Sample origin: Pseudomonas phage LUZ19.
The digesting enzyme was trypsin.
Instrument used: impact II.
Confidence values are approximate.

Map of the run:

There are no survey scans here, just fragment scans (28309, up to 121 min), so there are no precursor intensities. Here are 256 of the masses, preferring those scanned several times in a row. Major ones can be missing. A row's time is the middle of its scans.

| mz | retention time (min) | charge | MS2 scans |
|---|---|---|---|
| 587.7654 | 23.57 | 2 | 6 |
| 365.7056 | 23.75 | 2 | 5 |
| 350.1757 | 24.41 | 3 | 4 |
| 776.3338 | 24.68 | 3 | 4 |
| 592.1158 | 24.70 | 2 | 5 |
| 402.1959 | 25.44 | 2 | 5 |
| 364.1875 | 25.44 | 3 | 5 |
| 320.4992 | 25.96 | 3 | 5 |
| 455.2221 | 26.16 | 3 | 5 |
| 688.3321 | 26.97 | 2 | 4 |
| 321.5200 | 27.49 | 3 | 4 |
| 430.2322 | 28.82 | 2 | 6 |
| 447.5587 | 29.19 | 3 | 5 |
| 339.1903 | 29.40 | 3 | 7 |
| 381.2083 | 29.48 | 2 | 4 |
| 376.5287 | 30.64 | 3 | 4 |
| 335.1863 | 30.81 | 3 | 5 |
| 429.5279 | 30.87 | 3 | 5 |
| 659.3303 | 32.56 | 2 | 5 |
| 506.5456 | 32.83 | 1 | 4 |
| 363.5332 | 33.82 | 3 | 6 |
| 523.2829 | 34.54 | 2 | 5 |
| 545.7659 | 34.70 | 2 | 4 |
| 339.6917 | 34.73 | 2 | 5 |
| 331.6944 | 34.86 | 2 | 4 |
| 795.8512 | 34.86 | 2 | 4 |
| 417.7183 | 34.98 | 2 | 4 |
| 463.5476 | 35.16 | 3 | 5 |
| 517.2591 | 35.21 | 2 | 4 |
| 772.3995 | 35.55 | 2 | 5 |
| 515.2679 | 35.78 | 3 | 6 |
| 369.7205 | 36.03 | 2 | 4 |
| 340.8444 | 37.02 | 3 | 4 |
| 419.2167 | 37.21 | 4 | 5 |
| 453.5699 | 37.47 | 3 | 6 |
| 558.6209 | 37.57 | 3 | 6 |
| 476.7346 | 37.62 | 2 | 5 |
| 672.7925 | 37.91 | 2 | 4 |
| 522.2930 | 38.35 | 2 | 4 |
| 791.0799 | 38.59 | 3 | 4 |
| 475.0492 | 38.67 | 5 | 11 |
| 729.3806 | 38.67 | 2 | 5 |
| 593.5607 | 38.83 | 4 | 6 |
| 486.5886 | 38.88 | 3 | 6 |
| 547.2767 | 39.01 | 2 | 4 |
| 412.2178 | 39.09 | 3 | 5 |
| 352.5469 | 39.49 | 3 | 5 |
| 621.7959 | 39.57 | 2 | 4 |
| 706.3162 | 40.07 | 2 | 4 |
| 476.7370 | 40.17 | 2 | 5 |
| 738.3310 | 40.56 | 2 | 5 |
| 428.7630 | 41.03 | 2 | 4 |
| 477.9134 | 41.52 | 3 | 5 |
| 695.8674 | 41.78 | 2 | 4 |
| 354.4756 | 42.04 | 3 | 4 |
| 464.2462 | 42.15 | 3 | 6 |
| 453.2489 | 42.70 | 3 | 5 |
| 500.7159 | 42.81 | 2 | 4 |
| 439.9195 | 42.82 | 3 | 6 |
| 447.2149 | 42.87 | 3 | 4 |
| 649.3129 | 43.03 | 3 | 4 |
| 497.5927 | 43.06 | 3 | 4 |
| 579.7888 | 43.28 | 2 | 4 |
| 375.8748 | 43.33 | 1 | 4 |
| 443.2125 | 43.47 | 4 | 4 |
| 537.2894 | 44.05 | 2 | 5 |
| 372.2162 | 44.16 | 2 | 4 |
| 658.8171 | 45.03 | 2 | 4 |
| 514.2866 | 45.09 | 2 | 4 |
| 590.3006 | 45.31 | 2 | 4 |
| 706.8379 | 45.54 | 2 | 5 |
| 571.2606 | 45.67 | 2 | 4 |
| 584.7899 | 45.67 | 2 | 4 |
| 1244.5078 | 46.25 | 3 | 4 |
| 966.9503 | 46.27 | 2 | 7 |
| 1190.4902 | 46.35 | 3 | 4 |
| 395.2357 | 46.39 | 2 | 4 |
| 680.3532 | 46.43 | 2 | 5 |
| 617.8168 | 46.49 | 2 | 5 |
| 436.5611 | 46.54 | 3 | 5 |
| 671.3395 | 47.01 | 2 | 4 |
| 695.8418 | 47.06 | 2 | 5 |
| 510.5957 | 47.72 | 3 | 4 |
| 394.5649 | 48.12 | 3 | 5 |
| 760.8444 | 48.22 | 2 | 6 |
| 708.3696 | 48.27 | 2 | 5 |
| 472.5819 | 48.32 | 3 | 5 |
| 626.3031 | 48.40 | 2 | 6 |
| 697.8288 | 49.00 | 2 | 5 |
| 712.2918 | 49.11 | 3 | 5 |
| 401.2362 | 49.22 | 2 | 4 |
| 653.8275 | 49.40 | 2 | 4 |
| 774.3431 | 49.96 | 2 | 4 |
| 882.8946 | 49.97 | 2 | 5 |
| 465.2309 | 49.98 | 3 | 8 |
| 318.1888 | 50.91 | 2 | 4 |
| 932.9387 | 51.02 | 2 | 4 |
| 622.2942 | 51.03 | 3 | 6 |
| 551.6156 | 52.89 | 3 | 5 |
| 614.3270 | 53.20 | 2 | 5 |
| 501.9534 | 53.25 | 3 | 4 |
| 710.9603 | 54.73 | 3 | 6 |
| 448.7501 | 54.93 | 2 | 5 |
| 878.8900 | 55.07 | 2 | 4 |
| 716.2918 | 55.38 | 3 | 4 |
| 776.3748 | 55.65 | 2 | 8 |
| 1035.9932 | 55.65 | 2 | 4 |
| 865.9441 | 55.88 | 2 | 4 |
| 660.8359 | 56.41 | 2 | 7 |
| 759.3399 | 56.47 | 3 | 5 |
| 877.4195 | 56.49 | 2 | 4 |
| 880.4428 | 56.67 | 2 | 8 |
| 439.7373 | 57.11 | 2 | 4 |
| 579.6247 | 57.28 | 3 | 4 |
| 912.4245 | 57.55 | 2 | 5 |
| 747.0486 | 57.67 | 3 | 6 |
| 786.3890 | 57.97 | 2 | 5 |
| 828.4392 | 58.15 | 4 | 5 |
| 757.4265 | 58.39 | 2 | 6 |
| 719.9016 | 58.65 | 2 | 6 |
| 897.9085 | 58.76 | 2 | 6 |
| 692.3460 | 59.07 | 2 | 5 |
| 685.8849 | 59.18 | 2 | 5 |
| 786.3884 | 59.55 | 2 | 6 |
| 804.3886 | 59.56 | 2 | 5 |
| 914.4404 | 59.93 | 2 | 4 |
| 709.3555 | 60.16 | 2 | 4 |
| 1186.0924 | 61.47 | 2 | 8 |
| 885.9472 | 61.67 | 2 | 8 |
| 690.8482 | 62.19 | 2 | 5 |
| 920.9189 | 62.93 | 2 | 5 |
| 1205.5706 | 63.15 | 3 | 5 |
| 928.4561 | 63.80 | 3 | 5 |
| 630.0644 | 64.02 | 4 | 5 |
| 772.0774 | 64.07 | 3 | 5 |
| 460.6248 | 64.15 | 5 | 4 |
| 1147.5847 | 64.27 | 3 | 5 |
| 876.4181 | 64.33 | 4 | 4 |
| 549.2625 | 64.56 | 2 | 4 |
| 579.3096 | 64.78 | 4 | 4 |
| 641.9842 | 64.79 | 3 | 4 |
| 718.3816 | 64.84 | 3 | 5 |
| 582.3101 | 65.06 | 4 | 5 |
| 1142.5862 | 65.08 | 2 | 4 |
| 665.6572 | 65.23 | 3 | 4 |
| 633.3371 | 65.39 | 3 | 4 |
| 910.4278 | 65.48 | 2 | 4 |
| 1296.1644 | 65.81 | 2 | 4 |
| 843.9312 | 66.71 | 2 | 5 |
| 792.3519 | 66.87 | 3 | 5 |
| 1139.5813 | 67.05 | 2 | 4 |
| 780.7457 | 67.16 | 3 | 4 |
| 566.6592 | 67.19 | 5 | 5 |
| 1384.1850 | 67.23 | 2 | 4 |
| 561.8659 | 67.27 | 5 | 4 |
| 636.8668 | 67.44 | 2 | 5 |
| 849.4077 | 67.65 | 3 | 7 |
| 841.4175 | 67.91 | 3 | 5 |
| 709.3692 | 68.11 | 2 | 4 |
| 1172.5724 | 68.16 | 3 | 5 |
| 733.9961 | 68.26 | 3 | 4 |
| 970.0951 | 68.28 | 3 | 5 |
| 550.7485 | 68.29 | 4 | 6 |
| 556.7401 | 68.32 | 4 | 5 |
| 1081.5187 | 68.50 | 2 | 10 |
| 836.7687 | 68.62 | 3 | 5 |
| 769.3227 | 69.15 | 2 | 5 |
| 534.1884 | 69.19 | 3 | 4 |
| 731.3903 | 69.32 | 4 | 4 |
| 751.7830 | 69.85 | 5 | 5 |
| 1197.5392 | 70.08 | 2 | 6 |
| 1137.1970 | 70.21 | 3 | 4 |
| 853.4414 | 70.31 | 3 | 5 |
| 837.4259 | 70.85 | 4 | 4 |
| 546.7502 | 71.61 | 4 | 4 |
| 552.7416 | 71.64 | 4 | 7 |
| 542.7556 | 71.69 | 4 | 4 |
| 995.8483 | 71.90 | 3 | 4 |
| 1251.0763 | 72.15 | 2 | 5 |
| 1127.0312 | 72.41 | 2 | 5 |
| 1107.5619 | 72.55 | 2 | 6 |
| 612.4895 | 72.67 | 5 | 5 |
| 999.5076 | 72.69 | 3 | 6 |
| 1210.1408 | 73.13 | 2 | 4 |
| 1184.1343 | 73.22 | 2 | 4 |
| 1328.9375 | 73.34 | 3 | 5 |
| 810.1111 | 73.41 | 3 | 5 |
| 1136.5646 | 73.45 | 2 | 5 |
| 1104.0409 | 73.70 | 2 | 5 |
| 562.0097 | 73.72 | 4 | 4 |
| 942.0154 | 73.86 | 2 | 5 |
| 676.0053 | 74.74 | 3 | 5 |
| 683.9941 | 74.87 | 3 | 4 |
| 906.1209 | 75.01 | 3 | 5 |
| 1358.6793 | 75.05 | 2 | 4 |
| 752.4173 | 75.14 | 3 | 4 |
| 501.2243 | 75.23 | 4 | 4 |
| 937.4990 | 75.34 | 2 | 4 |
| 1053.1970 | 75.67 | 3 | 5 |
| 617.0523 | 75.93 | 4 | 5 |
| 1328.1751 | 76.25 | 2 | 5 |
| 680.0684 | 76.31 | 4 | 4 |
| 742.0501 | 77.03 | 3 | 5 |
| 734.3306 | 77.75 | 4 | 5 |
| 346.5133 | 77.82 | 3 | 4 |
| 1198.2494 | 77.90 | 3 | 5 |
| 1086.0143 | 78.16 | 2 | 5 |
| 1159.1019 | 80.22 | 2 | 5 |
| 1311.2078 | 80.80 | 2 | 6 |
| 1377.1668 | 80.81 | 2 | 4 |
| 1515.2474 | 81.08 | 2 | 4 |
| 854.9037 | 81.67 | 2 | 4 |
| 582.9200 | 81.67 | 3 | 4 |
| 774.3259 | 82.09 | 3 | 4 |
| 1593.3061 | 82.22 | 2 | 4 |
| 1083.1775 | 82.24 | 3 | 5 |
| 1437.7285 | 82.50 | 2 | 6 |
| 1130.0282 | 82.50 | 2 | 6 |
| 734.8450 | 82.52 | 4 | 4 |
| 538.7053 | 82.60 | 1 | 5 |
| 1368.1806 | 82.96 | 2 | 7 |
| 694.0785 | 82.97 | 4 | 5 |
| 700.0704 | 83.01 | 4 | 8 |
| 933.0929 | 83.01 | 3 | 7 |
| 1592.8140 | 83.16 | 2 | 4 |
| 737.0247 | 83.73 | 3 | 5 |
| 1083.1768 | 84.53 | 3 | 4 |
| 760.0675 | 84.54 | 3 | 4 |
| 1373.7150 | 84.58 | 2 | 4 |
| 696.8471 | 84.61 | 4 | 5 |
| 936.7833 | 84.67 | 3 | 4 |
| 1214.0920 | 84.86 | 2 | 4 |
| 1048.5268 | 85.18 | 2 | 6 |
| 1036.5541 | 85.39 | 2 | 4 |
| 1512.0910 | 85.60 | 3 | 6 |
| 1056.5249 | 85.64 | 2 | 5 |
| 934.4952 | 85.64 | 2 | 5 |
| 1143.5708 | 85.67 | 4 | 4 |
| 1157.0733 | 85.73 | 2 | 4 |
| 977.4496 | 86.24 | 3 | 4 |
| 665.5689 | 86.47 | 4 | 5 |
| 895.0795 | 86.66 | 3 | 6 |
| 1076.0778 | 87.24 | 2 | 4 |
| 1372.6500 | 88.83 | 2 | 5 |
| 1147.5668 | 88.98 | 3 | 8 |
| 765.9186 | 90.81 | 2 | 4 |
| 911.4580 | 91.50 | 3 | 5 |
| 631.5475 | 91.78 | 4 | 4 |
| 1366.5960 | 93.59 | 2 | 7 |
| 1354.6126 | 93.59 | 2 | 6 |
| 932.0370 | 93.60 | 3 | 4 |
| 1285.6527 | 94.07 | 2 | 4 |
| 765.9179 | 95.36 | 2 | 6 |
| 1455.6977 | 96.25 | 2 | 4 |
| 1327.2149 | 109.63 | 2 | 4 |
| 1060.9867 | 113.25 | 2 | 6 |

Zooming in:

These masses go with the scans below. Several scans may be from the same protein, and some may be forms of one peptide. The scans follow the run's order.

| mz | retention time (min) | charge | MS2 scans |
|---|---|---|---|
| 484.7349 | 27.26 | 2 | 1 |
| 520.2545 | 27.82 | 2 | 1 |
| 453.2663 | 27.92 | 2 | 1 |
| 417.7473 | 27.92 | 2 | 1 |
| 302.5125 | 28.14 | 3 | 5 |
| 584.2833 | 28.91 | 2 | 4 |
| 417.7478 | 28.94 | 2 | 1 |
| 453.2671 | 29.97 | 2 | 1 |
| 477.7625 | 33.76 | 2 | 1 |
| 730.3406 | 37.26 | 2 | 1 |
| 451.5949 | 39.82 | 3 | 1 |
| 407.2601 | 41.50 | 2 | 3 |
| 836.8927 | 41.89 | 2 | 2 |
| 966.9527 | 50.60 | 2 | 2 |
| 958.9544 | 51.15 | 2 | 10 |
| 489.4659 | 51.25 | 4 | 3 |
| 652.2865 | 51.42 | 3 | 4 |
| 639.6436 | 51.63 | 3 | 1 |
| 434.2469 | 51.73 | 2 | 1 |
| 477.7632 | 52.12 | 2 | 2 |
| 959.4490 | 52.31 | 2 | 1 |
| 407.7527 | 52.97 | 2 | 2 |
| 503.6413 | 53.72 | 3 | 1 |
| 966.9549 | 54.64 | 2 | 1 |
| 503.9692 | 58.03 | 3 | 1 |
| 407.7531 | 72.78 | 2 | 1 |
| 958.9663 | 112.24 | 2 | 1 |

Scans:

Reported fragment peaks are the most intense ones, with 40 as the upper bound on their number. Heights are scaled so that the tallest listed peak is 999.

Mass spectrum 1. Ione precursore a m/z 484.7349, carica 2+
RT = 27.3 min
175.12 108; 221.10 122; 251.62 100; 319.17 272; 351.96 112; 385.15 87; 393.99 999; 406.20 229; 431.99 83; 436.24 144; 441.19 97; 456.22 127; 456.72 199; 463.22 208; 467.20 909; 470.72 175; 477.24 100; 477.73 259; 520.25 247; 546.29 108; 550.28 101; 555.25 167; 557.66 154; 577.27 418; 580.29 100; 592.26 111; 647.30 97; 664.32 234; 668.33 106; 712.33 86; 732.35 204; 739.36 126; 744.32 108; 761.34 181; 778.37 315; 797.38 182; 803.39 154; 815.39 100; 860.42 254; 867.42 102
Leading candidate: TGATNDYVK
How sure: fair, 70%
Runners-up: another sequence or form (speculative, 30%)
From: Major capsid protein (gp32, A9J7B7), if the peptide is right
Peak identities: y6 (739.36); y8 (867.42)

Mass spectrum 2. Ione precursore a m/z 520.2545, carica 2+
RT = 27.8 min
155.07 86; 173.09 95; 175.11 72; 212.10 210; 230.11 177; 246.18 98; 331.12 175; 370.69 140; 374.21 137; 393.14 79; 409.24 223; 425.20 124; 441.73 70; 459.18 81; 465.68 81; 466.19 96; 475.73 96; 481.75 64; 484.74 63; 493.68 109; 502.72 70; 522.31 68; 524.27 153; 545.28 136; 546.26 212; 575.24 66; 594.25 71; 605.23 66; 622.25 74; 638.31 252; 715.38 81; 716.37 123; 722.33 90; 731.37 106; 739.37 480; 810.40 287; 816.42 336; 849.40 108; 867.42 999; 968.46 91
Leading candidate: ATGATNDYVK
How sure: firm, 99%
Runners-up: n/a
From: Major capsid protein (gp32, A9J7B7)
Peak identities: b2 (173.09); b3-H2O (212.10); y2 (246.18); internal TND (331.12); y3 (409.24); y8-H2O(2+) (425.20); y9-H2O(2+) (475.73); y9(2+) (484.74); y4 (524.27); y5 (638.31); y6-NH3 (722.33); y6 (739.37); y7 (810.40); y8-H2O (849.40); y8 (867.42); y9 (968.46)

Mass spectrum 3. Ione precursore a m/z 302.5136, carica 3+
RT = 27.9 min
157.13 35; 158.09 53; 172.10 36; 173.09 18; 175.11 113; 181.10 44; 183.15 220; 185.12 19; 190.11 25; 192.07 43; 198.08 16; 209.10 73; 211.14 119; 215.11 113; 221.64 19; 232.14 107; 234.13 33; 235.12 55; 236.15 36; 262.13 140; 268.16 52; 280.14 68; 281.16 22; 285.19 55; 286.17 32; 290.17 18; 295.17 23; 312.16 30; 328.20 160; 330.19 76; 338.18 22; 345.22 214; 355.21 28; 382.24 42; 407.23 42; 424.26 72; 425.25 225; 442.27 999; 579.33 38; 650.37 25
Leading candidate: AIAAHPLGR
How sure: firm, 99%
Runners-up: n/a
From: Major capsid protein (gp32, A9J7B7)
Peak identities: a2 (157.13); y1-NH3 (158.09); y1 (175.11); y2-NH3 (215.11); y2 (232.14); internal HP (235.12); internal PLG (268.16); internal AAH (280.14); y5(2+) (290.17); y3-NH3 (328.20); y3 (345.22); y4-H2O (424.26); y4-NH3 (425.25); y4 (442.27); y5 (579.33); y6 (650.37)

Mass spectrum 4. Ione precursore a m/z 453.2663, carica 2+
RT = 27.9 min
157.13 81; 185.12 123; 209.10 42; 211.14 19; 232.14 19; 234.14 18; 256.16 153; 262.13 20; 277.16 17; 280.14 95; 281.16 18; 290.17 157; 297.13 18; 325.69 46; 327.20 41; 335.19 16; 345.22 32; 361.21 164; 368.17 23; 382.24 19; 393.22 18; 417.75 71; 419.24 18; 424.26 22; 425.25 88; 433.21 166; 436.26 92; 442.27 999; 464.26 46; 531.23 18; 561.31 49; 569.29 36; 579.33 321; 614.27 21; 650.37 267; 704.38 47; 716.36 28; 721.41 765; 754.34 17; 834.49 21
Same neutral mass as scan 3, in a different charge state and at about the same time. Shared peaks include scan 3's y2, y3, y4, y5, y5(2+) and y6.
Leading candidate: AIAAHPLGR
How sure: firm, 99%
Runners-up: n/a
From: Major capsid protein (gp32, A9J7B7)
Peak identities: a2 (157.13); b2 (185.12); y2 (232.14); b3 (256.16); internal AAH (280.14); b6(2+) (281.16); y5(2+) (290.17); y6(2+) (325.69); b4 (327.20); y3 (345.22); y7(2+) (361.21); internal IAAH (393.22); y8(2+) (417.75); internal AHPL (419.24); y4-H2O (424.26); y4-NH3 (425.25); a5 (436.26); y4 (442.27); b5 (464.26); b6 (561.31); y5 (579.33); y6 (650.37); y7-NH3 (704.38); y7 (721.41); y8 (834.49)

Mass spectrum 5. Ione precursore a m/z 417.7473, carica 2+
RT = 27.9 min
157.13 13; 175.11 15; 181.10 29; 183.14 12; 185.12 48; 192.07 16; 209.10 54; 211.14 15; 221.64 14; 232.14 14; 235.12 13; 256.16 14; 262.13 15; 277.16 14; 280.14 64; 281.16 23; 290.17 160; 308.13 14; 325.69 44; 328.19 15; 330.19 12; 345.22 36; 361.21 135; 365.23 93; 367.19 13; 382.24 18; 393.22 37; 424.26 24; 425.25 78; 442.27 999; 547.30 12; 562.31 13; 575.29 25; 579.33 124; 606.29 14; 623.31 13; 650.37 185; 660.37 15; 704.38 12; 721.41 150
Relative to scan 4, the neutral mass is about 71.04 Da lighter. Recurring here: scan 4's y3, y4, y5, y5(2+), y6, y6(2+), y7 and y7(2+). Shifted by that mass: that scan's b3 to 185.12 (b2 here), b4 to 256.16 (b3 here), b5 to 393.22 (b4 here).
Leading candidate: IAAHPLGR
How sure: firm, 99%
Runners-up: n/a
From: Major capsid protein (gp32, A9J7B7)
Peak identities: a2 (157.13); y1 (175.11); b2 (185.12); y4(2+) (221.64); y2 (232.14); internal HP (235.12); b3 (256.16); internal AAH (280.14); y5(2+) (290.17); y6(2+) (325.69); y3-NH3 (328.19); y3 (345.22); y7(2+) (361.21); a4 (365.23); b4 (393.22); y4-H2O (424.26); y4-NH3 (425.25); y4 (442.27); y5-NH3 (562.31); y5 (579.33); y6 (650.37); b7 (660.37); y7-NH3 (704.38); y7 (721.41)

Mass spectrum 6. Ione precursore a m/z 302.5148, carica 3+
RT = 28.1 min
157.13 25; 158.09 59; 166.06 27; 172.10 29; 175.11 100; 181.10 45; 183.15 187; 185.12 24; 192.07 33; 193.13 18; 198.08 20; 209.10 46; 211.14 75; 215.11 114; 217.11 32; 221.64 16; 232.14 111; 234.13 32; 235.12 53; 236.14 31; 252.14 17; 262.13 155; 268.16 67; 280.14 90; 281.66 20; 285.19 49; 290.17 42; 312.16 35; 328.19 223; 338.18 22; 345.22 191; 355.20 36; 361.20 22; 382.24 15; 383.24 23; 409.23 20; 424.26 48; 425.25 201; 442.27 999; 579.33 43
Same precursor as scan 3 and at about the same time. The peaks in common include scan 3's y1, y2, y3, y4, y5 and y5(2+).
Leading candidate: AIAAHPLGR
How sure: firm, 99%
Runners-up: n/a
From: Major capsid protein (gp32, A9J7B7)
Peak identities: a2 (157.13); y1-NH3 (158.09); y1 (175.11); b2 (185.12); internal PL (211.14); y2-NH3 (215.11); y4(2+) (221.64); y2 (232.14); internal HP (235.12); internal PLG (268.16); internal AAH (280.14); y5(2+) (290.17); y3-NH3 (328.19); y3 (345.22); y7(2+) (361.20); y4-H2O (424.26); y4-NH3 (425.25); y4 (442.27); y5 (579.33)

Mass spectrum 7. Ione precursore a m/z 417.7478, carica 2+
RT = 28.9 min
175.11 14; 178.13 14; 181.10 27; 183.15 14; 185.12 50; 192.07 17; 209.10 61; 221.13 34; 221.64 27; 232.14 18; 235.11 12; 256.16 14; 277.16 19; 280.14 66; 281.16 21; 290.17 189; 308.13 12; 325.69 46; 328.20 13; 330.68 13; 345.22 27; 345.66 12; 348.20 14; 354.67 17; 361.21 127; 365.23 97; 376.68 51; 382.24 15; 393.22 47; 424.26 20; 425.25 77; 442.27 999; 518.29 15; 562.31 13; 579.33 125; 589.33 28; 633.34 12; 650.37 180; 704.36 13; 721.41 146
Same precursor as scan 5. The peaks in common include that scan's y3, y4, y5, y5(2+), y6, y6(2+), y7 and y7(2+).
Leading candidate: IAAHPLGR
How sure: firm, 99%
Runners-up: n/a
From: Major capsid protein (gp32, A9J7B7)
Peak identities: y1 (175.11); b2 (185.12); y2 (232.14); internal AAH (280.14); y5(2+) (290.17); y6(2+) (325.69); y3-NH3 (328.20); y3 (345.22); internal HPL (348.20); y7(2+) (361.21); a4 (365.23); b4 (393.22); y4-H2O (424.26); y4-NH3 (425.25); y4 (442.27); y5-NH3 (562.31); y5 (579.33); y6-NH3 (633.34); y6 (650.37); y7 (721.41)

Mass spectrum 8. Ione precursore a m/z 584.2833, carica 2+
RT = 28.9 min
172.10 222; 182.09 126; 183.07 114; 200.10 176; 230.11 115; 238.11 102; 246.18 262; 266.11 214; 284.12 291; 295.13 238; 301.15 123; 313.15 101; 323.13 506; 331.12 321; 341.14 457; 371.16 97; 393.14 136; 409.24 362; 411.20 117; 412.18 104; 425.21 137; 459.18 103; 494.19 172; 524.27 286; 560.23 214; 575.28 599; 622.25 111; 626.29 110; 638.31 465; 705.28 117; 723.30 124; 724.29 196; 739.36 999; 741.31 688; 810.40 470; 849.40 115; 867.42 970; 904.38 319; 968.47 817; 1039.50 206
Compared with scan 2, this peptide measures about 128.06 Da heavier. Recurring here: scan 2's y2, y3, y4, y5, y6, y7, y8 and y9. Moved by the same mass: scan 2's b2 to 301.15 (b3 here).
Leading candidate: QATGATNDYVK
How sure: firm, 99%
Runners-up: n/a
From: Major capsid protein (gp32, A9J7B7)
Peak identities: b2-NH3 (183.07); y2 (246.18); b3-NH3 (284.12); b3 (301.15); internal TND (331.12); b4-NH3 (341.14); internal NDY (393.14); y3 (409.24); b5-H2O (411.20); b5-NH3 (412.18); y8-H2O(2+) (425.21); internal TNDY (494.19); y4 (524.27); p-H2O(2+) (575.28); b7-H2O (626.29); y5 (638.31); y6 (739.36); b8-H2O (741.31); y7 (810.40); y8-H2O (849.40); y8 (867.42); b9-H2O (904.38); y9 (968.47); y10 (1039.50)

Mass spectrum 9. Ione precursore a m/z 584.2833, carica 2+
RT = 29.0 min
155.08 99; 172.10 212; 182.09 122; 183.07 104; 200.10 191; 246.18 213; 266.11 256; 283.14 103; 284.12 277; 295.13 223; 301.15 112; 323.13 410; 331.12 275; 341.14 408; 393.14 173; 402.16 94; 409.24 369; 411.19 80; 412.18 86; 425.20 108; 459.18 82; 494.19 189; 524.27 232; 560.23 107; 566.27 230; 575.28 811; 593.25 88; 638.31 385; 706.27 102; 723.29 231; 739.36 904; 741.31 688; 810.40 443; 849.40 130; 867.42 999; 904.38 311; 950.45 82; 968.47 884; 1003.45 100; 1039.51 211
The same precursor as scan 8 and at about the same time. The peaks in common include that scan's y3, y4, y5, y6, y7, y8, y9 and y10.
Leading candidate: QATGATNDYVK
How sure: firm, 99%
Runners-up: n/a
From: Major capsid protein (gp32, A9J7B7)
Peak identities: b2-H2O (182.09); b2-NH3 (183.07); b2 (200.10); y2 (246.18); b3-H2O (283.14); b3-NH3 (284.12); b3 (301.15); internal TND (331.12); b4-NH3 (341.14); internal NDY (393.14); internal ATND (402.16); y3 (409.24); b5-H2O (411.19); b5-NH3 (412.18); y8-H2O(2+) (425.20); internal TNDY (494.19); y4 (524.27); p-H2O(2+) (575.28); y5 (638.31); y6 (739.36); b8-H2O (741.31); y7 (810.40); y8-H2O (849.40); y8 (867.42); b9-H2O (904.38); y9-H2O (950.45); y9 (968.47); b10-H2O (1003.45); y10 (1039.51)

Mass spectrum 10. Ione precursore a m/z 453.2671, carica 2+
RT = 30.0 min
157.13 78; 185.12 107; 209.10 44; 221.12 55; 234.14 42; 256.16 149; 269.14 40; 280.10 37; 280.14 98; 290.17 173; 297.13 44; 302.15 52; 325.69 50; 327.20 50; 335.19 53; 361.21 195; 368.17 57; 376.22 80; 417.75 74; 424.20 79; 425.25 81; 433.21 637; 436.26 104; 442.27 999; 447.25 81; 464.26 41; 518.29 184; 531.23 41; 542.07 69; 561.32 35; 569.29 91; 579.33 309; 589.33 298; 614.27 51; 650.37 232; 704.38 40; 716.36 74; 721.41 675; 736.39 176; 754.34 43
The same neutral mass as scan 3, at another charge, but 2 min later. Shared peaks include scan 3's y4, y5, y5(2+) and y6.
Leading candidate: AIAAHPLGR
How sure: firm, 99%
Runners-up: n/a
From: Major capsid protein (gp32, A9J7B7)
Peak identities: a2 (157.13); b2 (185.12); b3 (256.16); internal AAH (280.14); y5(2+) (290.17); y6(2+) (325.69); b4 (327.20); y7(2+) (361.21); y8(2+) (417.75); y4-NH3 (425.25); a5 (436.26); y4 (442.27); b5 (464.26); b6 (561.32); y5 (579.33); y6 (650.37); y7-NH3 (704.38); y7 (721.41)

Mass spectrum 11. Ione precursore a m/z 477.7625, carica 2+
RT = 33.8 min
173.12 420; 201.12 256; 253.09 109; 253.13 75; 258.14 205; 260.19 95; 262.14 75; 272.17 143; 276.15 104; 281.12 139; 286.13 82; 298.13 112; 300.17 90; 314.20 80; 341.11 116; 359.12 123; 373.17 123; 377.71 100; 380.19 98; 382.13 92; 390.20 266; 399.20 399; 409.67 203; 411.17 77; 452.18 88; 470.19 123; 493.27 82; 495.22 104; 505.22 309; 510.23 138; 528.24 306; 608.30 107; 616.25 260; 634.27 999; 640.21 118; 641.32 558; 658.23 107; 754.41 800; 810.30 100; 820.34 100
Leading candidate: SLLLEHDK
How sure: firm, 99%
Runners-up: n/a
From: Major capsid protein (gp32, A9J7B7)
Peak identities: a2 (173.12); b2 (201.12); y2 (262.14); b3 (314.20); y6(2+) (377.71); internal EHD (382.13); y3 (399.20); internal LLEH (493.27); internal LEHD (495.22); y4-H2O (510.23); y4 (528.24); y5 (641.32); y6 (754.41)

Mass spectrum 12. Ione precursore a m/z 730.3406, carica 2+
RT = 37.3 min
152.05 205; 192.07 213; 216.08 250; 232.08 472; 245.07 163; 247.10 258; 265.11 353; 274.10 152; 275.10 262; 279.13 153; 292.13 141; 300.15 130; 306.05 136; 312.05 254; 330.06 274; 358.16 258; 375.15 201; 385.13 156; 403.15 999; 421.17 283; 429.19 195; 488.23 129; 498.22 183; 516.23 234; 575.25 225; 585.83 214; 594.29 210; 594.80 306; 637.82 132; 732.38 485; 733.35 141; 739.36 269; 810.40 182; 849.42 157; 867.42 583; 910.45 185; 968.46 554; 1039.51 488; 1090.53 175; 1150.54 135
Relative to scan 8, the neutral mass is about 292.11 Da heavier. The peaks in common include scan 8's y6, y7, y8, y9 and y10.
Leading candidate: EYQATGATNDYVK
How sure: good, 90%
Runners-up: n/a
From: Major capsid protein (gp32, A9J7B7)
Peak identities: a2 (265.11); b2-H2O (275.10); b3 (421.17); b5-H2O (575.25); y6 (739.36); y7 (810.40); y8-H2O (849.42); y8 (867.42); y9 (968.46); y10 (1039.51); y11-NH3 (1150.54)

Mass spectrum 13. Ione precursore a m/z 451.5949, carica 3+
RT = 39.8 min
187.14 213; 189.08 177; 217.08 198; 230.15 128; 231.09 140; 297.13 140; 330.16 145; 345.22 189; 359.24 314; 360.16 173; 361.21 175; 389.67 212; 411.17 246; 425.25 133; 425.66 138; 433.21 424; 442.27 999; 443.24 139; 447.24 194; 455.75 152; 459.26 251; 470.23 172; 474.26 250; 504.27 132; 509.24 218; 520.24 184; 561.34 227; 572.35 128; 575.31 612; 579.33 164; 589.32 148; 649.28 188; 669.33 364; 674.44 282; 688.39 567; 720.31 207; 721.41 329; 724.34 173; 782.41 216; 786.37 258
Against scan 6, the neutral mass is about 447.24 Da heavier. The peaks in common include that scan's y3, y4, y5 and y7(2+).
Leading candidate: FATKAIAAHPLGR
How sure: good, 90%
Runners-up: n/a
From: Major capsid protein (gp32, A9J7B7)
Peak identities: y3 (345.22); y7(2+) (361.21); y4-NH3 (425.25); y4 (442.27); y5 (579.33); y7 (721.41)

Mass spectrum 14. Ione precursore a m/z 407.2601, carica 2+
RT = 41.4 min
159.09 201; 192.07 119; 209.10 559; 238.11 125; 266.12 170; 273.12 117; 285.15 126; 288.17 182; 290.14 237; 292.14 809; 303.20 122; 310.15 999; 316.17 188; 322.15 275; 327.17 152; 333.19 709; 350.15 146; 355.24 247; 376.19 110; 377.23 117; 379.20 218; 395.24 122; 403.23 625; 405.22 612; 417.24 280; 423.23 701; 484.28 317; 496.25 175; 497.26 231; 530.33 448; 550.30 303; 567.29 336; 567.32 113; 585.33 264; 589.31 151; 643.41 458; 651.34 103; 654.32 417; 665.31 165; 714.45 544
Leading candidate: VAILNGVK
How sure: good, 95%
Runners-up: n/a
From: Major capsid protein (gp32, A9J7B7)
Peak identities: y3 (303.20); y4 (417.24); y5 (530.33); y6 (643.41); y7 (714.45)

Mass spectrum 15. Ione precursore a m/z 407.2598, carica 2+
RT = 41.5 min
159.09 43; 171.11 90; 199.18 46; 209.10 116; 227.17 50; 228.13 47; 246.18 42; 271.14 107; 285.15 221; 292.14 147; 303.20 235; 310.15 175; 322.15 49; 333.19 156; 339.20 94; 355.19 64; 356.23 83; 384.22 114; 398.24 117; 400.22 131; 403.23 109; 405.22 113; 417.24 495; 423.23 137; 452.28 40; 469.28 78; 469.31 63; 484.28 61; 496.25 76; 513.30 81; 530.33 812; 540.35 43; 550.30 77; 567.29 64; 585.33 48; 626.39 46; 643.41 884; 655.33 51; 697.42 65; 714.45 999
The same precursor as scan 14 and at about the same time. The peaks in common include scan 14's y3, y4, y5, y6 and y7.
Leading candidate: VAILNGVK
How sure: firm, 99%
Runners-up: n/a
From: Major capsid protein (gp32, A9J7B7)
Peak identities: b2 (171.11); internal IL (227.17); internal LN (228.13); y2 (246.18); internal NGV (271.14); internal LNG (285.15); y3 (303.20); internal LNGV (384.22); internal ILNG (398.24); y4-NH3 (400.22); y4 (417.24); y5-NH3 (513.30); y5 (530.33); y6-NH3 (626.39); y6 (643.41); y7-NH3 (697.42); y7 (714.45)

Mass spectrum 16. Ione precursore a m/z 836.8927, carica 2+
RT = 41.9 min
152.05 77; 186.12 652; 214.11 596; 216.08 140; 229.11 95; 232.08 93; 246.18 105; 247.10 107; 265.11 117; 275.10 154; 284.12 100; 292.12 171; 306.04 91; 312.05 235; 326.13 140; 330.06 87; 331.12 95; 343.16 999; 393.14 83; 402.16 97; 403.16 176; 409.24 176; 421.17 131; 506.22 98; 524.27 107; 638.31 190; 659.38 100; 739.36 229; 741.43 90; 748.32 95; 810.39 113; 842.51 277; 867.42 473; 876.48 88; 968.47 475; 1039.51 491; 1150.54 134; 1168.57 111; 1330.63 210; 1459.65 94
Relative to scan 12, the neutral mass is about 213.10 Da heavier. The peaks in common include scan 12's y6, y7, y8, y9 and y10.
Leading candidate: NVEYQATGATNDYVK
How sure: firm, 99%
Runners-up: n/a
From: Major capsid protein (gp32, A9J7B7)
Peak identities: a2 (186.12); b2 (214.11); y2 (246.18); b3-NH3 (326.13); internal TND (331.12); b3 (343.16); internal NDY (393.14); internal ATND (402.16); internal EYQ-H2O (403.16); y3 (409.24); internal EYQ (421.17); b4 (506.22); y4 (524.27); y5 (638.31); y6 (739.36); y7 (810.39); y8 (867.42); y9 (968.47); y10 (1039.51); y11-NH3 (1150.54); y12 (1330.63); y13 (1459.65)

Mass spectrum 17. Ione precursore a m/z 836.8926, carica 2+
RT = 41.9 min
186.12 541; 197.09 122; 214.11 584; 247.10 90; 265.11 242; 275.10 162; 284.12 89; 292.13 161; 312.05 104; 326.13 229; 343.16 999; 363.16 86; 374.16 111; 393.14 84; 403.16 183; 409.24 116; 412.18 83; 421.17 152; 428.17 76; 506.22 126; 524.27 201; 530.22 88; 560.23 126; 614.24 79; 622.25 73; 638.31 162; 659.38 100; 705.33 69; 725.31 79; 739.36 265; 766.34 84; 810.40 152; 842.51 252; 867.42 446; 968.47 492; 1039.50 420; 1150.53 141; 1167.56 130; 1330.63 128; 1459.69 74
The same precursor as scan 16 and at about the same time. Shared peaks include scan 16's y4, y5, y6, y7, y8, y9, y10 and y12.
Leading candidate: NVEYQATGATNDYVK
How sure: firm, 99%
Runners-up: n/a
From: Major capsid protein (gp32, A9J7B7)
Peak identities: b2-NH3 (197.09); b3-NH3 (326.13); b3 (343.16); internal YQA (363.16); internal NDY (393.14); internal EYQ-H2O (403.16); y3 (409.24); internal EYQ (421.17); b4 (506.22); y4 (524.27); y5 (638.31); b6 (705.33); y6 (739.36); y7 (810.40); y8 (867.42); y9 (968.47); y10 (1039.50); y11-NH3 (1150.53); y11 (1167.56); y12 (1330.63); y13 (1459.69)

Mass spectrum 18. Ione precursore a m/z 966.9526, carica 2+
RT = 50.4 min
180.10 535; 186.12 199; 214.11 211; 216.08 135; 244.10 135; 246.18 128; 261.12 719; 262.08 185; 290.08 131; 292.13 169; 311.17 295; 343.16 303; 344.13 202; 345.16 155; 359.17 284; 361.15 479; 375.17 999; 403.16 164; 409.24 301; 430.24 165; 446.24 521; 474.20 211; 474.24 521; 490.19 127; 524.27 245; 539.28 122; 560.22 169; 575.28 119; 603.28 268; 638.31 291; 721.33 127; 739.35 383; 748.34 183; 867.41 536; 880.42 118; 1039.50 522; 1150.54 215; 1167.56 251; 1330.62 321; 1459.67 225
Compared with scan 16, the neutral mass is about 260.12 Da heavier. Shared peaks include scan 16's y3, y4, y5, y6, y8, y10, y12 and y13. Moved by the same mass: that scan's b2 to 474.24 (b4 here), b3 to 603.28 (b5 here).
Leading candidate: LM(ox)NVEYQATGATNDYVK
How sure: firm, 99%
Runners-up: n/a
From: Major capsid protein (gp32, A9J7B7)
Peak identities: y2 (246.18); b2 (261.12); internal M(ox)N (262.08); internal YQ (292.13); b3-CH4SO (311.17); internal NVE (343.16); internal M(ox)NV (361.15); b3 (375.17); y3 (409.24); a4 (446.24); b4 (474.24); internal M(ox)NVE (490.19); y4 (524.27); y11-H2O(2+) (575.28); b5 (603.28); y5 (638.31); y13-H2O(2+) (721.33); y6 (739.35); b6-H2O (748.34); y8 (867.41); y10 (1039.50); y11-NH3 (1150.54); y11 (1167.56); y12 (1330.62); y13 (1459.67)

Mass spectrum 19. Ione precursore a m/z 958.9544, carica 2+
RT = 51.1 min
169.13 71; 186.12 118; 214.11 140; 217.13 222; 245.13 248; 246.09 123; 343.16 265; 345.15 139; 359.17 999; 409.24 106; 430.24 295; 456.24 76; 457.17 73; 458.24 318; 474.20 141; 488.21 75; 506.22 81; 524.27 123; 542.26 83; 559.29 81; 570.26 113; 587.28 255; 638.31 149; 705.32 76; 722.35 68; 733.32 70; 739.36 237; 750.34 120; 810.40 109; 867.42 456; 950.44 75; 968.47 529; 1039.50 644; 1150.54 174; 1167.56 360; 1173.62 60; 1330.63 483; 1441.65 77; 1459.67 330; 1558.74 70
Relative to scan 18, this peptide measures about 16.00 Da lighter. Shared peaks include that scan's y4, y5, y6, y8, y10, y11, y12 and y13. Moved by the same mass: that scan's b2 to 245.13, b3 to 359.17, b4 to 458.24, b5 to 587.28.
Leading candidate: LMNVEYQATGATNDYVK
How sure: firm, 99%
Runners-up: n/a
From: Major capsid protein (gp32, A9J7B7)
Peak identities: a2 (217.13); b2 (245.13); internal NVE (343.16); internal MNV (345.15); b3 (359.17); y3 (409.24); a4 (430.24); b4 (458.24); internal MNVE (474.20); internal NVEY (506.22); y4 (524.27); a5 (559.29); b5-NH3 (570.26); b5 (587.28); y5 (638.31); a6 (722.35); b6-NH3 (733.32); y6 (739.36); b6 (750.34); y7 (810.40); y8 (867.42); p-NH3(2+) (950.44); y9 (968.47); y10 (1039.50); y11-NH3 (1150.54); y11 (1167.56); y12 (1330.63); y13-H2O (1441.65); y13 (1459.67); y14 (1558.74)

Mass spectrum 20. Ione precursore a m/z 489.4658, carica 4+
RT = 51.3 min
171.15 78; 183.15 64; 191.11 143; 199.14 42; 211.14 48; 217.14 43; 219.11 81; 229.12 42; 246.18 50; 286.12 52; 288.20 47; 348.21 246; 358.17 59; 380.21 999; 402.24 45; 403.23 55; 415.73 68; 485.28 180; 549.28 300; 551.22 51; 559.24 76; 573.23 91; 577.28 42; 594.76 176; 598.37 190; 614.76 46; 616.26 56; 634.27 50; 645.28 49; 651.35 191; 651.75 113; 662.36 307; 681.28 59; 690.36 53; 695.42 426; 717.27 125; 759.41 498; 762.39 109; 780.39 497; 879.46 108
Leading candidate: no reliable match

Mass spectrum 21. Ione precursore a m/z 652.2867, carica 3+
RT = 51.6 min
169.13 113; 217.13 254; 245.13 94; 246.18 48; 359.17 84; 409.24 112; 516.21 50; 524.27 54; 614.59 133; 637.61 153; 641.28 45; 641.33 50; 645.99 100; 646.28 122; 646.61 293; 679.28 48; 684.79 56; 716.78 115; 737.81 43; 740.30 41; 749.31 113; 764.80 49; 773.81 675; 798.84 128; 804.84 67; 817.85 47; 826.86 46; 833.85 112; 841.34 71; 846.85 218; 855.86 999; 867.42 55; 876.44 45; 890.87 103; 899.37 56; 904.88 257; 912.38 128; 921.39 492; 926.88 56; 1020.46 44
Compared with scan 19, the neutral mass is about 37.94 Da heavier. Recurring here: that scan's b2, b3, y3, y4 and y8.
Leading candidate: LMNVEYQATGATNDYVK, carrying a calcium ion in place of two protons (+37.947 Da) at an undetermined site
How sure: good, 90%
Runners-up: n/a
From: Major capsid protein (gp32, A9J7B7)
Peak identities: a2 (217.13); b2 (245.13); y2 (246.18); b3 (359.17); y3 (409.24); y4 (524.27); y16(3+) (614.59); p-H2O(3+) (646.28); p-NH3(3+) (646.61); y13-H2O(2+) (740.30); y13(2+) (749.31); y14(2+) (798.84); y15-H2O(2+) (846.85); y15(2+) (855.86); y8 (867.42); y16-H2O(2+) (912.38); y16(2+) (921.39)

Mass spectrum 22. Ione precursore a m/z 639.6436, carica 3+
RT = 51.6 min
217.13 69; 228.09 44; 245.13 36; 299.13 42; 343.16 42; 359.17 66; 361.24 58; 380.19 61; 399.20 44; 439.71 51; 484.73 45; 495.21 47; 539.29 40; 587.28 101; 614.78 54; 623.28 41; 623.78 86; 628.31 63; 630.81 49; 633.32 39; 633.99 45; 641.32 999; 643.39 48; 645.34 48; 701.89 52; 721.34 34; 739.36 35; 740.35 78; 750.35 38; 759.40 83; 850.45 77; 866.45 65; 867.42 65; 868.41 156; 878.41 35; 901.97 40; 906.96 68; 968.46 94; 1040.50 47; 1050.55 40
The same neutral mass as scan 19, in a different charge state. Recurring here: that scan's b2, b3, b5, b6, y6, y8 and y9.
Leading candidate: LMNVEYQATGATNDYVK
How sure: good, 90%
Runners-up: n/a
From: Major capsid protein (gp32, A9J7B7)
Peak identities: a2 (217.13); b2 (245.13); b3 (359.17); y9(2+) (484.73); b5 (587.28); y6-H2O (721.34); y6 (739.36); b6 (750.35); y8 (867.42); b7 (878.41); y9 (968.46)

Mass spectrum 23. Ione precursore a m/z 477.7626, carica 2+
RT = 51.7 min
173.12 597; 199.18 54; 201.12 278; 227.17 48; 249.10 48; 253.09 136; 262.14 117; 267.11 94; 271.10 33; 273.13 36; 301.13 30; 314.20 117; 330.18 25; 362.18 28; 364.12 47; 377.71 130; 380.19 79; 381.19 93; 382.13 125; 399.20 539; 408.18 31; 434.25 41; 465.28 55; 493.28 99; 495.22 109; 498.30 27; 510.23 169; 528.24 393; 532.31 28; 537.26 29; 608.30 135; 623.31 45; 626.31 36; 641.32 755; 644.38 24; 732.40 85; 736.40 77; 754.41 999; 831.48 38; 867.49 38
Same precursor as scan 11, but 18 min later. The peaks in common include scan 11's b2, b3, y2, y3, y4, y5, y6 and y6(2+).
Leading candidate: SLLLEHDK
How sure: firm, 99%
Runners-up: n/a
From: Major capsid protein (gp32, A9J7B7)
Peak identities: b2 (201.12); internal EH-H2O (249.10); y2 (262.14); internal EH (267.11); b3 (314.20); internal EHD-H2O (364.12); y6(2+) (377.71); internal LEH (380.19); y3-H2O (381.19); internal EHD (382.13); y3 (399.20); y7(2+) (434.25); internal LLEH (493.28); internal LEHD (495.22); y4-H2O (510.23); y4 (528.24); y5-H2O (623.31); y5 (641.32); y6-H2O (736.40); y6 (754.41); y7 (867.49)

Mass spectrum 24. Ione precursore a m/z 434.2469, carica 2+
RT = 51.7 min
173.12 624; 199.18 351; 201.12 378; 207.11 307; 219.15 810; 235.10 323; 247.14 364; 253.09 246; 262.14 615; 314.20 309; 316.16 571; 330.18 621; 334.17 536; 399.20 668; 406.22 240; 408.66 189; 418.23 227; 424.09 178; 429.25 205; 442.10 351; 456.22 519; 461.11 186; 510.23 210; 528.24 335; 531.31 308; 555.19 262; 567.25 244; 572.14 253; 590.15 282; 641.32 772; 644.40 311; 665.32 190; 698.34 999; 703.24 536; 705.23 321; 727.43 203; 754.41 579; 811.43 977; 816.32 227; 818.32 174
Relative to scan 11, the neutral mass is about 87.03 Da lighter. The peaks in common include scan 11's y2, y3, y4, y5 and y6.
Leading candidate: LLLEHDK
How sure: firm, 99%
Runners-up: n/a
From: Major capsid protein (gp32, A9J7B7)
Peak identities: y2 (262.14); y3 (399.20); y4-H2O (510.23); y4 (528.24); y5 (641.32); y6 (754.41)

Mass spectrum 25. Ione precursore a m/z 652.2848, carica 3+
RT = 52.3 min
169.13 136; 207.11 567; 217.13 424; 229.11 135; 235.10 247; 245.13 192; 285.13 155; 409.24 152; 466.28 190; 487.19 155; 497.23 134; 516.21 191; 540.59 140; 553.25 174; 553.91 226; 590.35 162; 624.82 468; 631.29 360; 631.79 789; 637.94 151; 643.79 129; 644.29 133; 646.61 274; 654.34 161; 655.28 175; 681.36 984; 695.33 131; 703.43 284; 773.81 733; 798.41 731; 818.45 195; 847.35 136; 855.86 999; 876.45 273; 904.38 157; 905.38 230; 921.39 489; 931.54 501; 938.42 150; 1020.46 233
The same neutral mass and time as scan 21, whose b2, y3, y15(2+) and y16(2+) recur. So it is probably the same peptide, although on its own this scan gives no match.
Leading candidate: unassigned

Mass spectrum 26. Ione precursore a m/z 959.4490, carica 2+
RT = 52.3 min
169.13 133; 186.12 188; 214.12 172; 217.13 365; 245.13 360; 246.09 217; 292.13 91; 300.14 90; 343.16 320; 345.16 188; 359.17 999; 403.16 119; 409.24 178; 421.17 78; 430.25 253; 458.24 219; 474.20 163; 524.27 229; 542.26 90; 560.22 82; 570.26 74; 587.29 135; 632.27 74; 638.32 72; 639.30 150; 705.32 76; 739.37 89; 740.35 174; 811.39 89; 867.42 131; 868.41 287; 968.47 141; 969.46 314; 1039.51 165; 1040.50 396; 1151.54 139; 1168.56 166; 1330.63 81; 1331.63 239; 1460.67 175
Compared with scan 22, the neutral mass is about 0.97 Da heavier. Recurring here: scan 22's b2, b3 and b5. Moved by the same mass: that scan's y6 to 740.35.
Leading candidate: LMNVEYQATGATN(deam)DYVK
How sure: good, 95%
Runners-up: n/a
From: Major capsid protein (gp32, A9J7B7)
Peak identities: a2 (217.13); b2 (245.13); internal MN (246.09); b3 (359.17); y3 (409.24); internal EYQ (421.17); b4 (458.24); y4 (524.27); b5-NH3 (570.26); b5 (587.29); y5 (639.30); y6 (740.35); y7 (811.39); y8 (868.41); y9 (969.46); y10 (1040.50); y11-NH3 (1151.54); y11 (1168.56); y12 (1331.63); y13 (1460.67)

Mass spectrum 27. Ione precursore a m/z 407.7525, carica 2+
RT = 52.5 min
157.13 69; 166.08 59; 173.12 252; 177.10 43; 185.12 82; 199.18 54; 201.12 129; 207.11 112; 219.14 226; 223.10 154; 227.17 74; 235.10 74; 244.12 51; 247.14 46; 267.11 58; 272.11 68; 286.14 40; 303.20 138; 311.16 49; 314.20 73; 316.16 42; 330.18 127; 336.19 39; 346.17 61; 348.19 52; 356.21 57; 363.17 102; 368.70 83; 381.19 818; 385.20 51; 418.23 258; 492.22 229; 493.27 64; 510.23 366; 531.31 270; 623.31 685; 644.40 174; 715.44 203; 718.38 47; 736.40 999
Compared with scan 14, this peptide measures about 0.98 Da heavier. The peaks in common include that scan's y3. Moved by the same mass: scan 14's y4 to 418.23, y5 to 531.31, y6 to 644.40, y7 to 715.44.
Leading candidate: VAILN(deam)GVK
How sure: firm, 99%
Runners-up: n/a
From: Major capsid protein (gp32, A9J7B7)
Peak identities: y3 (303.20); y4 (418.23); y5 (531.31); y6 (644.40); y7 (715.44)

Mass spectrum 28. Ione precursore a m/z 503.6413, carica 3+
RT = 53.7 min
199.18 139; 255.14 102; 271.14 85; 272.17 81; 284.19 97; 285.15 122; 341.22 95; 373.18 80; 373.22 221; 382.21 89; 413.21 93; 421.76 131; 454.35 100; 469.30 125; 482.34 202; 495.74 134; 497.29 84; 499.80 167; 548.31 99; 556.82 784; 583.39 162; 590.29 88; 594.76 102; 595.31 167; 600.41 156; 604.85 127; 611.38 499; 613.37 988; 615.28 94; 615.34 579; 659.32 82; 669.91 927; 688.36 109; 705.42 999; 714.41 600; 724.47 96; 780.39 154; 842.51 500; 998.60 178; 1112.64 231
Leading candidate: VAILNGVKVLETPR
How sure: firm, 99%
Runners-up: n/a
From: Major capsid protein (gp32, A9J7B7)
Peak identities: y2-NH3 (255.14); internal NGV (271.14); b3 (284.19); internal ILN (341.22); y3 (373.22); y7(2+) (421.76); y9(2+) (499.80); y10-NH3(2+) (548.31); y10(2+) (556.82); y11-NH3(2+) (604.85); y11(2+) (613.37); y5 (615.34); y12(2+) (669.91); y13(2+) (705.42); y6 (714.41); y7 (842.51); y9 (998.60); y10 (1112.64)

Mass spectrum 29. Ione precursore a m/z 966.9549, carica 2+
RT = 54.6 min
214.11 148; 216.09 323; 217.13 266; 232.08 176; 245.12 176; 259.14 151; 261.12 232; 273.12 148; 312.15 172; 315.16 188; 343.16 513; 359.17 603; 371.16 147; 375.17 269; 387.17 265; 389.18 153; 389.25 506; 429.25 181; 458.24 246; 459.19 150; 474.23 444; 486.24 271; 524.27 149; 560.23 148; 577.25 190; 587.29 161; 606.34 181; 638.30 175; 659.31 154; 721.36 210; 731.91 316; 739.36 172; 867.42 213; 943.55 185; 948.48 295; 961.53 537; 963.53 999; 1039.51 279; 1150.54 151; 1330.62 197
The same precursor as scan 18, but 4 min later. Recurring here: that scan's b3, b4, y4, y5, y6, y8, y10 and y12.
Leading candidate: LM(ox)NVEYQATGATNDYVK
How sure: firm, 99%
Runners-up: n/a
From: Major capsid protein (gp32, A9J7B7)
Peak identities: b2 (261.12); internal NVE (343.16); b3 (375.17); b4 (474.23); y4 (524.27); y5 (638.30); y6-H2O (721.36); y6 (739.36); y8 (867.42); y10 (1039.51); y11-NH3 (1150.54); y12 (1330.62)

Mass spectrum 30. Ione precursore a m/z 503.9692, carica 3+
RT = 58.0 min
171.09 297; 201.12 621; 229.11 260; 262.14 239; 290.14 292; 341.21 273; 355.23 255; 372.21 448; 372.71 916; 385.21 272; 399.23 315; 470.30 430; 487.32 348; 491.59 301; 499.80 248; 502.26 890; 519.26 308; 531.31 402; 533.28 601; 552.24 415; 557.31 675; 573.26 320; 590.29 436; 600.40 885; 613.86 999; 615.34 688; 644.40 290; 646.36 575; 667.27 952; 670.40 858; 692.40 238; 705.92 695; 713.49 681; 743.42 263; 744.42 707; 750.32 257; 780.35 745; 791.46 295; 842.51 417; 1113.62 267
Against scan 28, this peptide measures about 0.98 Da heavier. The peaks in common include that scan's y5, y7 and y9(2+). Shifted by that mass, divided by the ion's charge: that scan's y10 to 1113.62, y10(2+) to 557.31, y11(2+) to 613.86, y12(2+) to 670.40, y13(2+) to 705.92.
Leading candidate: VAILN(deam)GVKVLETPR
How sure: firm, 99%
Runners-up: n/a
From: Major capsid protein (gp32, A9J7B7)
Peak identities: internal LN(deam)GV (385.21); internal KVLE (470.30); y9(2+) (499.80); y4 (502.26); y10(2+) (557.31); y11(2+) (613.86); y5 (615.34); y12(2+) (670.40); y13(2+) (705.92); y7 (842.51); y10 (1113.62)

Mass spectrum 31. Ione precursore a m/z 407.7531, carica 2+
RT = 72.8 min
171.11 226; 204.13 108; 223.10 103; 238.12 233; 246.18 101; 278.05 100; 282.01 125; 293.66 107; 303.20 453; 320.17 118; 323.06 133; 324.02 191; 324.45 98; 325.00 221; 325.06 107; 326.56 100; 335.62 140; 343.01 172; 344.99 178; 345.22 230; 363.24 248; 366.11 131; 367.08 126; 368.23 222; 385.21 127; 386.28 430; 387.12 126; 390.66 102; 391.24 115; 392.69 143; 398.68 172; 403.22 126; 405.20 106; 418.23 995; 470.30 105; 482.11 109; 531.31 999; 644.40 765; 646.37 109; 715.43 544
Same precursor as scan 27, but 20 min later. The peaks in common include that scan's y3, y4, y5, y6 and y7.
Leading candidate: VAILN(deam)GVK
How sure: firm, 99%
Runners-up: n/a
From: Major capsid protein (gp32, A9J7B7)
Peak identities: y2 (246.18); y3 (303.20); internal LN(deam)GV (385.21); y4 (418.23); y5 (531.31); y6 (644.40); y7 (715.43)

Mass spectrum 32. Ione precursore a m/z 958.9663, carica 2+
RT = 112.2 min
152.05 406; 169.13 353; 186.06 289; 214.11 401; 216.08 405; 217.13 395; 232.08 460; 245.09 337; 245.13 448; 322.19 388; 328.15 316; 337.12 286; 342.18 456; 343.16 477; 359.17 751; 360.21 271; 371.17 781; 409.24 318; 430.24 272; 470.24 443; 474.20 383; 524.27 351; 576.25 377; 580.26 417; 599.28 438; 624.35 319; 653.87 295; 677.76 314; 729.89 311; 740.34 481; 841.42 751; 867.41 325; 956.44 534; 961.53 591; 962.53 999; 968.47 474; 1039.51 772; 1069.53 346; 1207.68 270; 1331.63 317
The same neutral mass as scan 22, at another charge, but 61 min later. The peaks in common include that scan's b2, b3, y8 and y9.
Leading candidate: LMNVEYQATGATNDYVK
How sure: good, 90%
Runners-up: n/a
From: Major capsid protein (gp32, A9J7B7)
Peak identities: b2 (245.13); b3 (359.17); y3 (409.24); y4 (524.27); y8 (867.41); y9 (968.47); y10 (1039.51)

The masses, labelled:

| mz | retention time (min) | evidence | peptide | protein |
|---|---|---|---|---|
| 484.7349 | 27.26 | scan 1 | TGATNDYVK (uncertain) | gp32, if the peptide is right |
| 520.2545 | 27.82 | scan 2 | ATGATNDYVK | gp32 |
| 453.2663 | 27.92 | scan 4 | AIAAHPLGR | gp32 |
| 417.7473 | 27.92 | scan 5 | IAAHPLGR | gp32 |
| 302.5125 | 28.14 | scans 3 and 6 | AIAAHPLGR | gp32 |
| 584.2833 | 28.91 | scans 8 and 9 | QATGATNDYVK | gp32 |
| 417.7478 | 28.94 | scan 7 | IAAHPLGR | gp32 |
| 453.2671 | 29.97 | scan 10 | AIAAHPLGR | gp32 |
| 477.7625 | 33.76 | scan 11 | SLLLEHDK | gp32 |
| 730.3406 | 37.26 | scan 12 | EYQATGATNDYVK | gp32 |
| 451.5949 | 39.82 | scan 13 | FATKAIAAHPLGR | gp32 |
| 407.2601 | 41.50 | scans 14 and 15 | VAILNGVK | gp32 |
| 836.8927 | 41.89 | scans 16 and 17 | NVEYQATGATNDYVK | gp32 |
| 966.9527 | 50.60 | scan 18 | LM(ox)NVEYQATGATNDYVK | gp32 |
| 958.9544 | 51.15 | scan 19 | LMNVEYQATGATNDYVK | gp32 |
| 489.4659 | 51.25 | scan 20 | unknown | - |
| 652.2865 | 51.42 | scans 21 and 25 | LMNVEYQATGATNDYVK with a calcium ion in place of two protons (+37.947 Da); the site is not settled | gp32 |
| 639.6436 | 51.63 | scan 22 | LMNVEYQATGATNDYVK | gp32 |
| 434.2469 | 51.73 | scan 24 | LLLEHDK | gp32 |
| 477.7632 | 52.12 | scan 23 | SLLLEHDK | gp32 |
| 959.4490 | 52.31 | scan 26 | LMNVEYQATGATN(deam)DYVK | gp32 |
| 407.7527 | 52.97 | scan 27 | VAILN(deam)GVK | gp32 |
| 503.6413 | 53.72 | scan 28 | VAILNGVKVLETPR | gp32 |
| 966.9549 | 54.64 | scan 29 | LM(ox)NVEYQATGATNDYVK | gp32 |
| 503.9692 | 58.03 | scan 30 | VAILN(deam)GVKVLETPR | gp32 |
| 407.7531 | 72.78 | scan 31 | VAILN(deam)GVK | gp32 |
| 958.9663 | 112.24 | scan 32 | LMNVEYQATGATNDYVK | gp32 |

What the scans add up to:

- Scans 2, 3, 4, 5, 6, 7, 8, 9, 10, 11, 12, 13, 14, 15, 16, 17, 18, 19, 21, 22, 23, 24, 26, 27, 28, 29, 30, 31 and 32: 12 peptides of Major capsid protein (gp32, A9J7B7). These scans cover residues 206-230 and 233-259 of its 335 residues. Scan 1 may belong here too.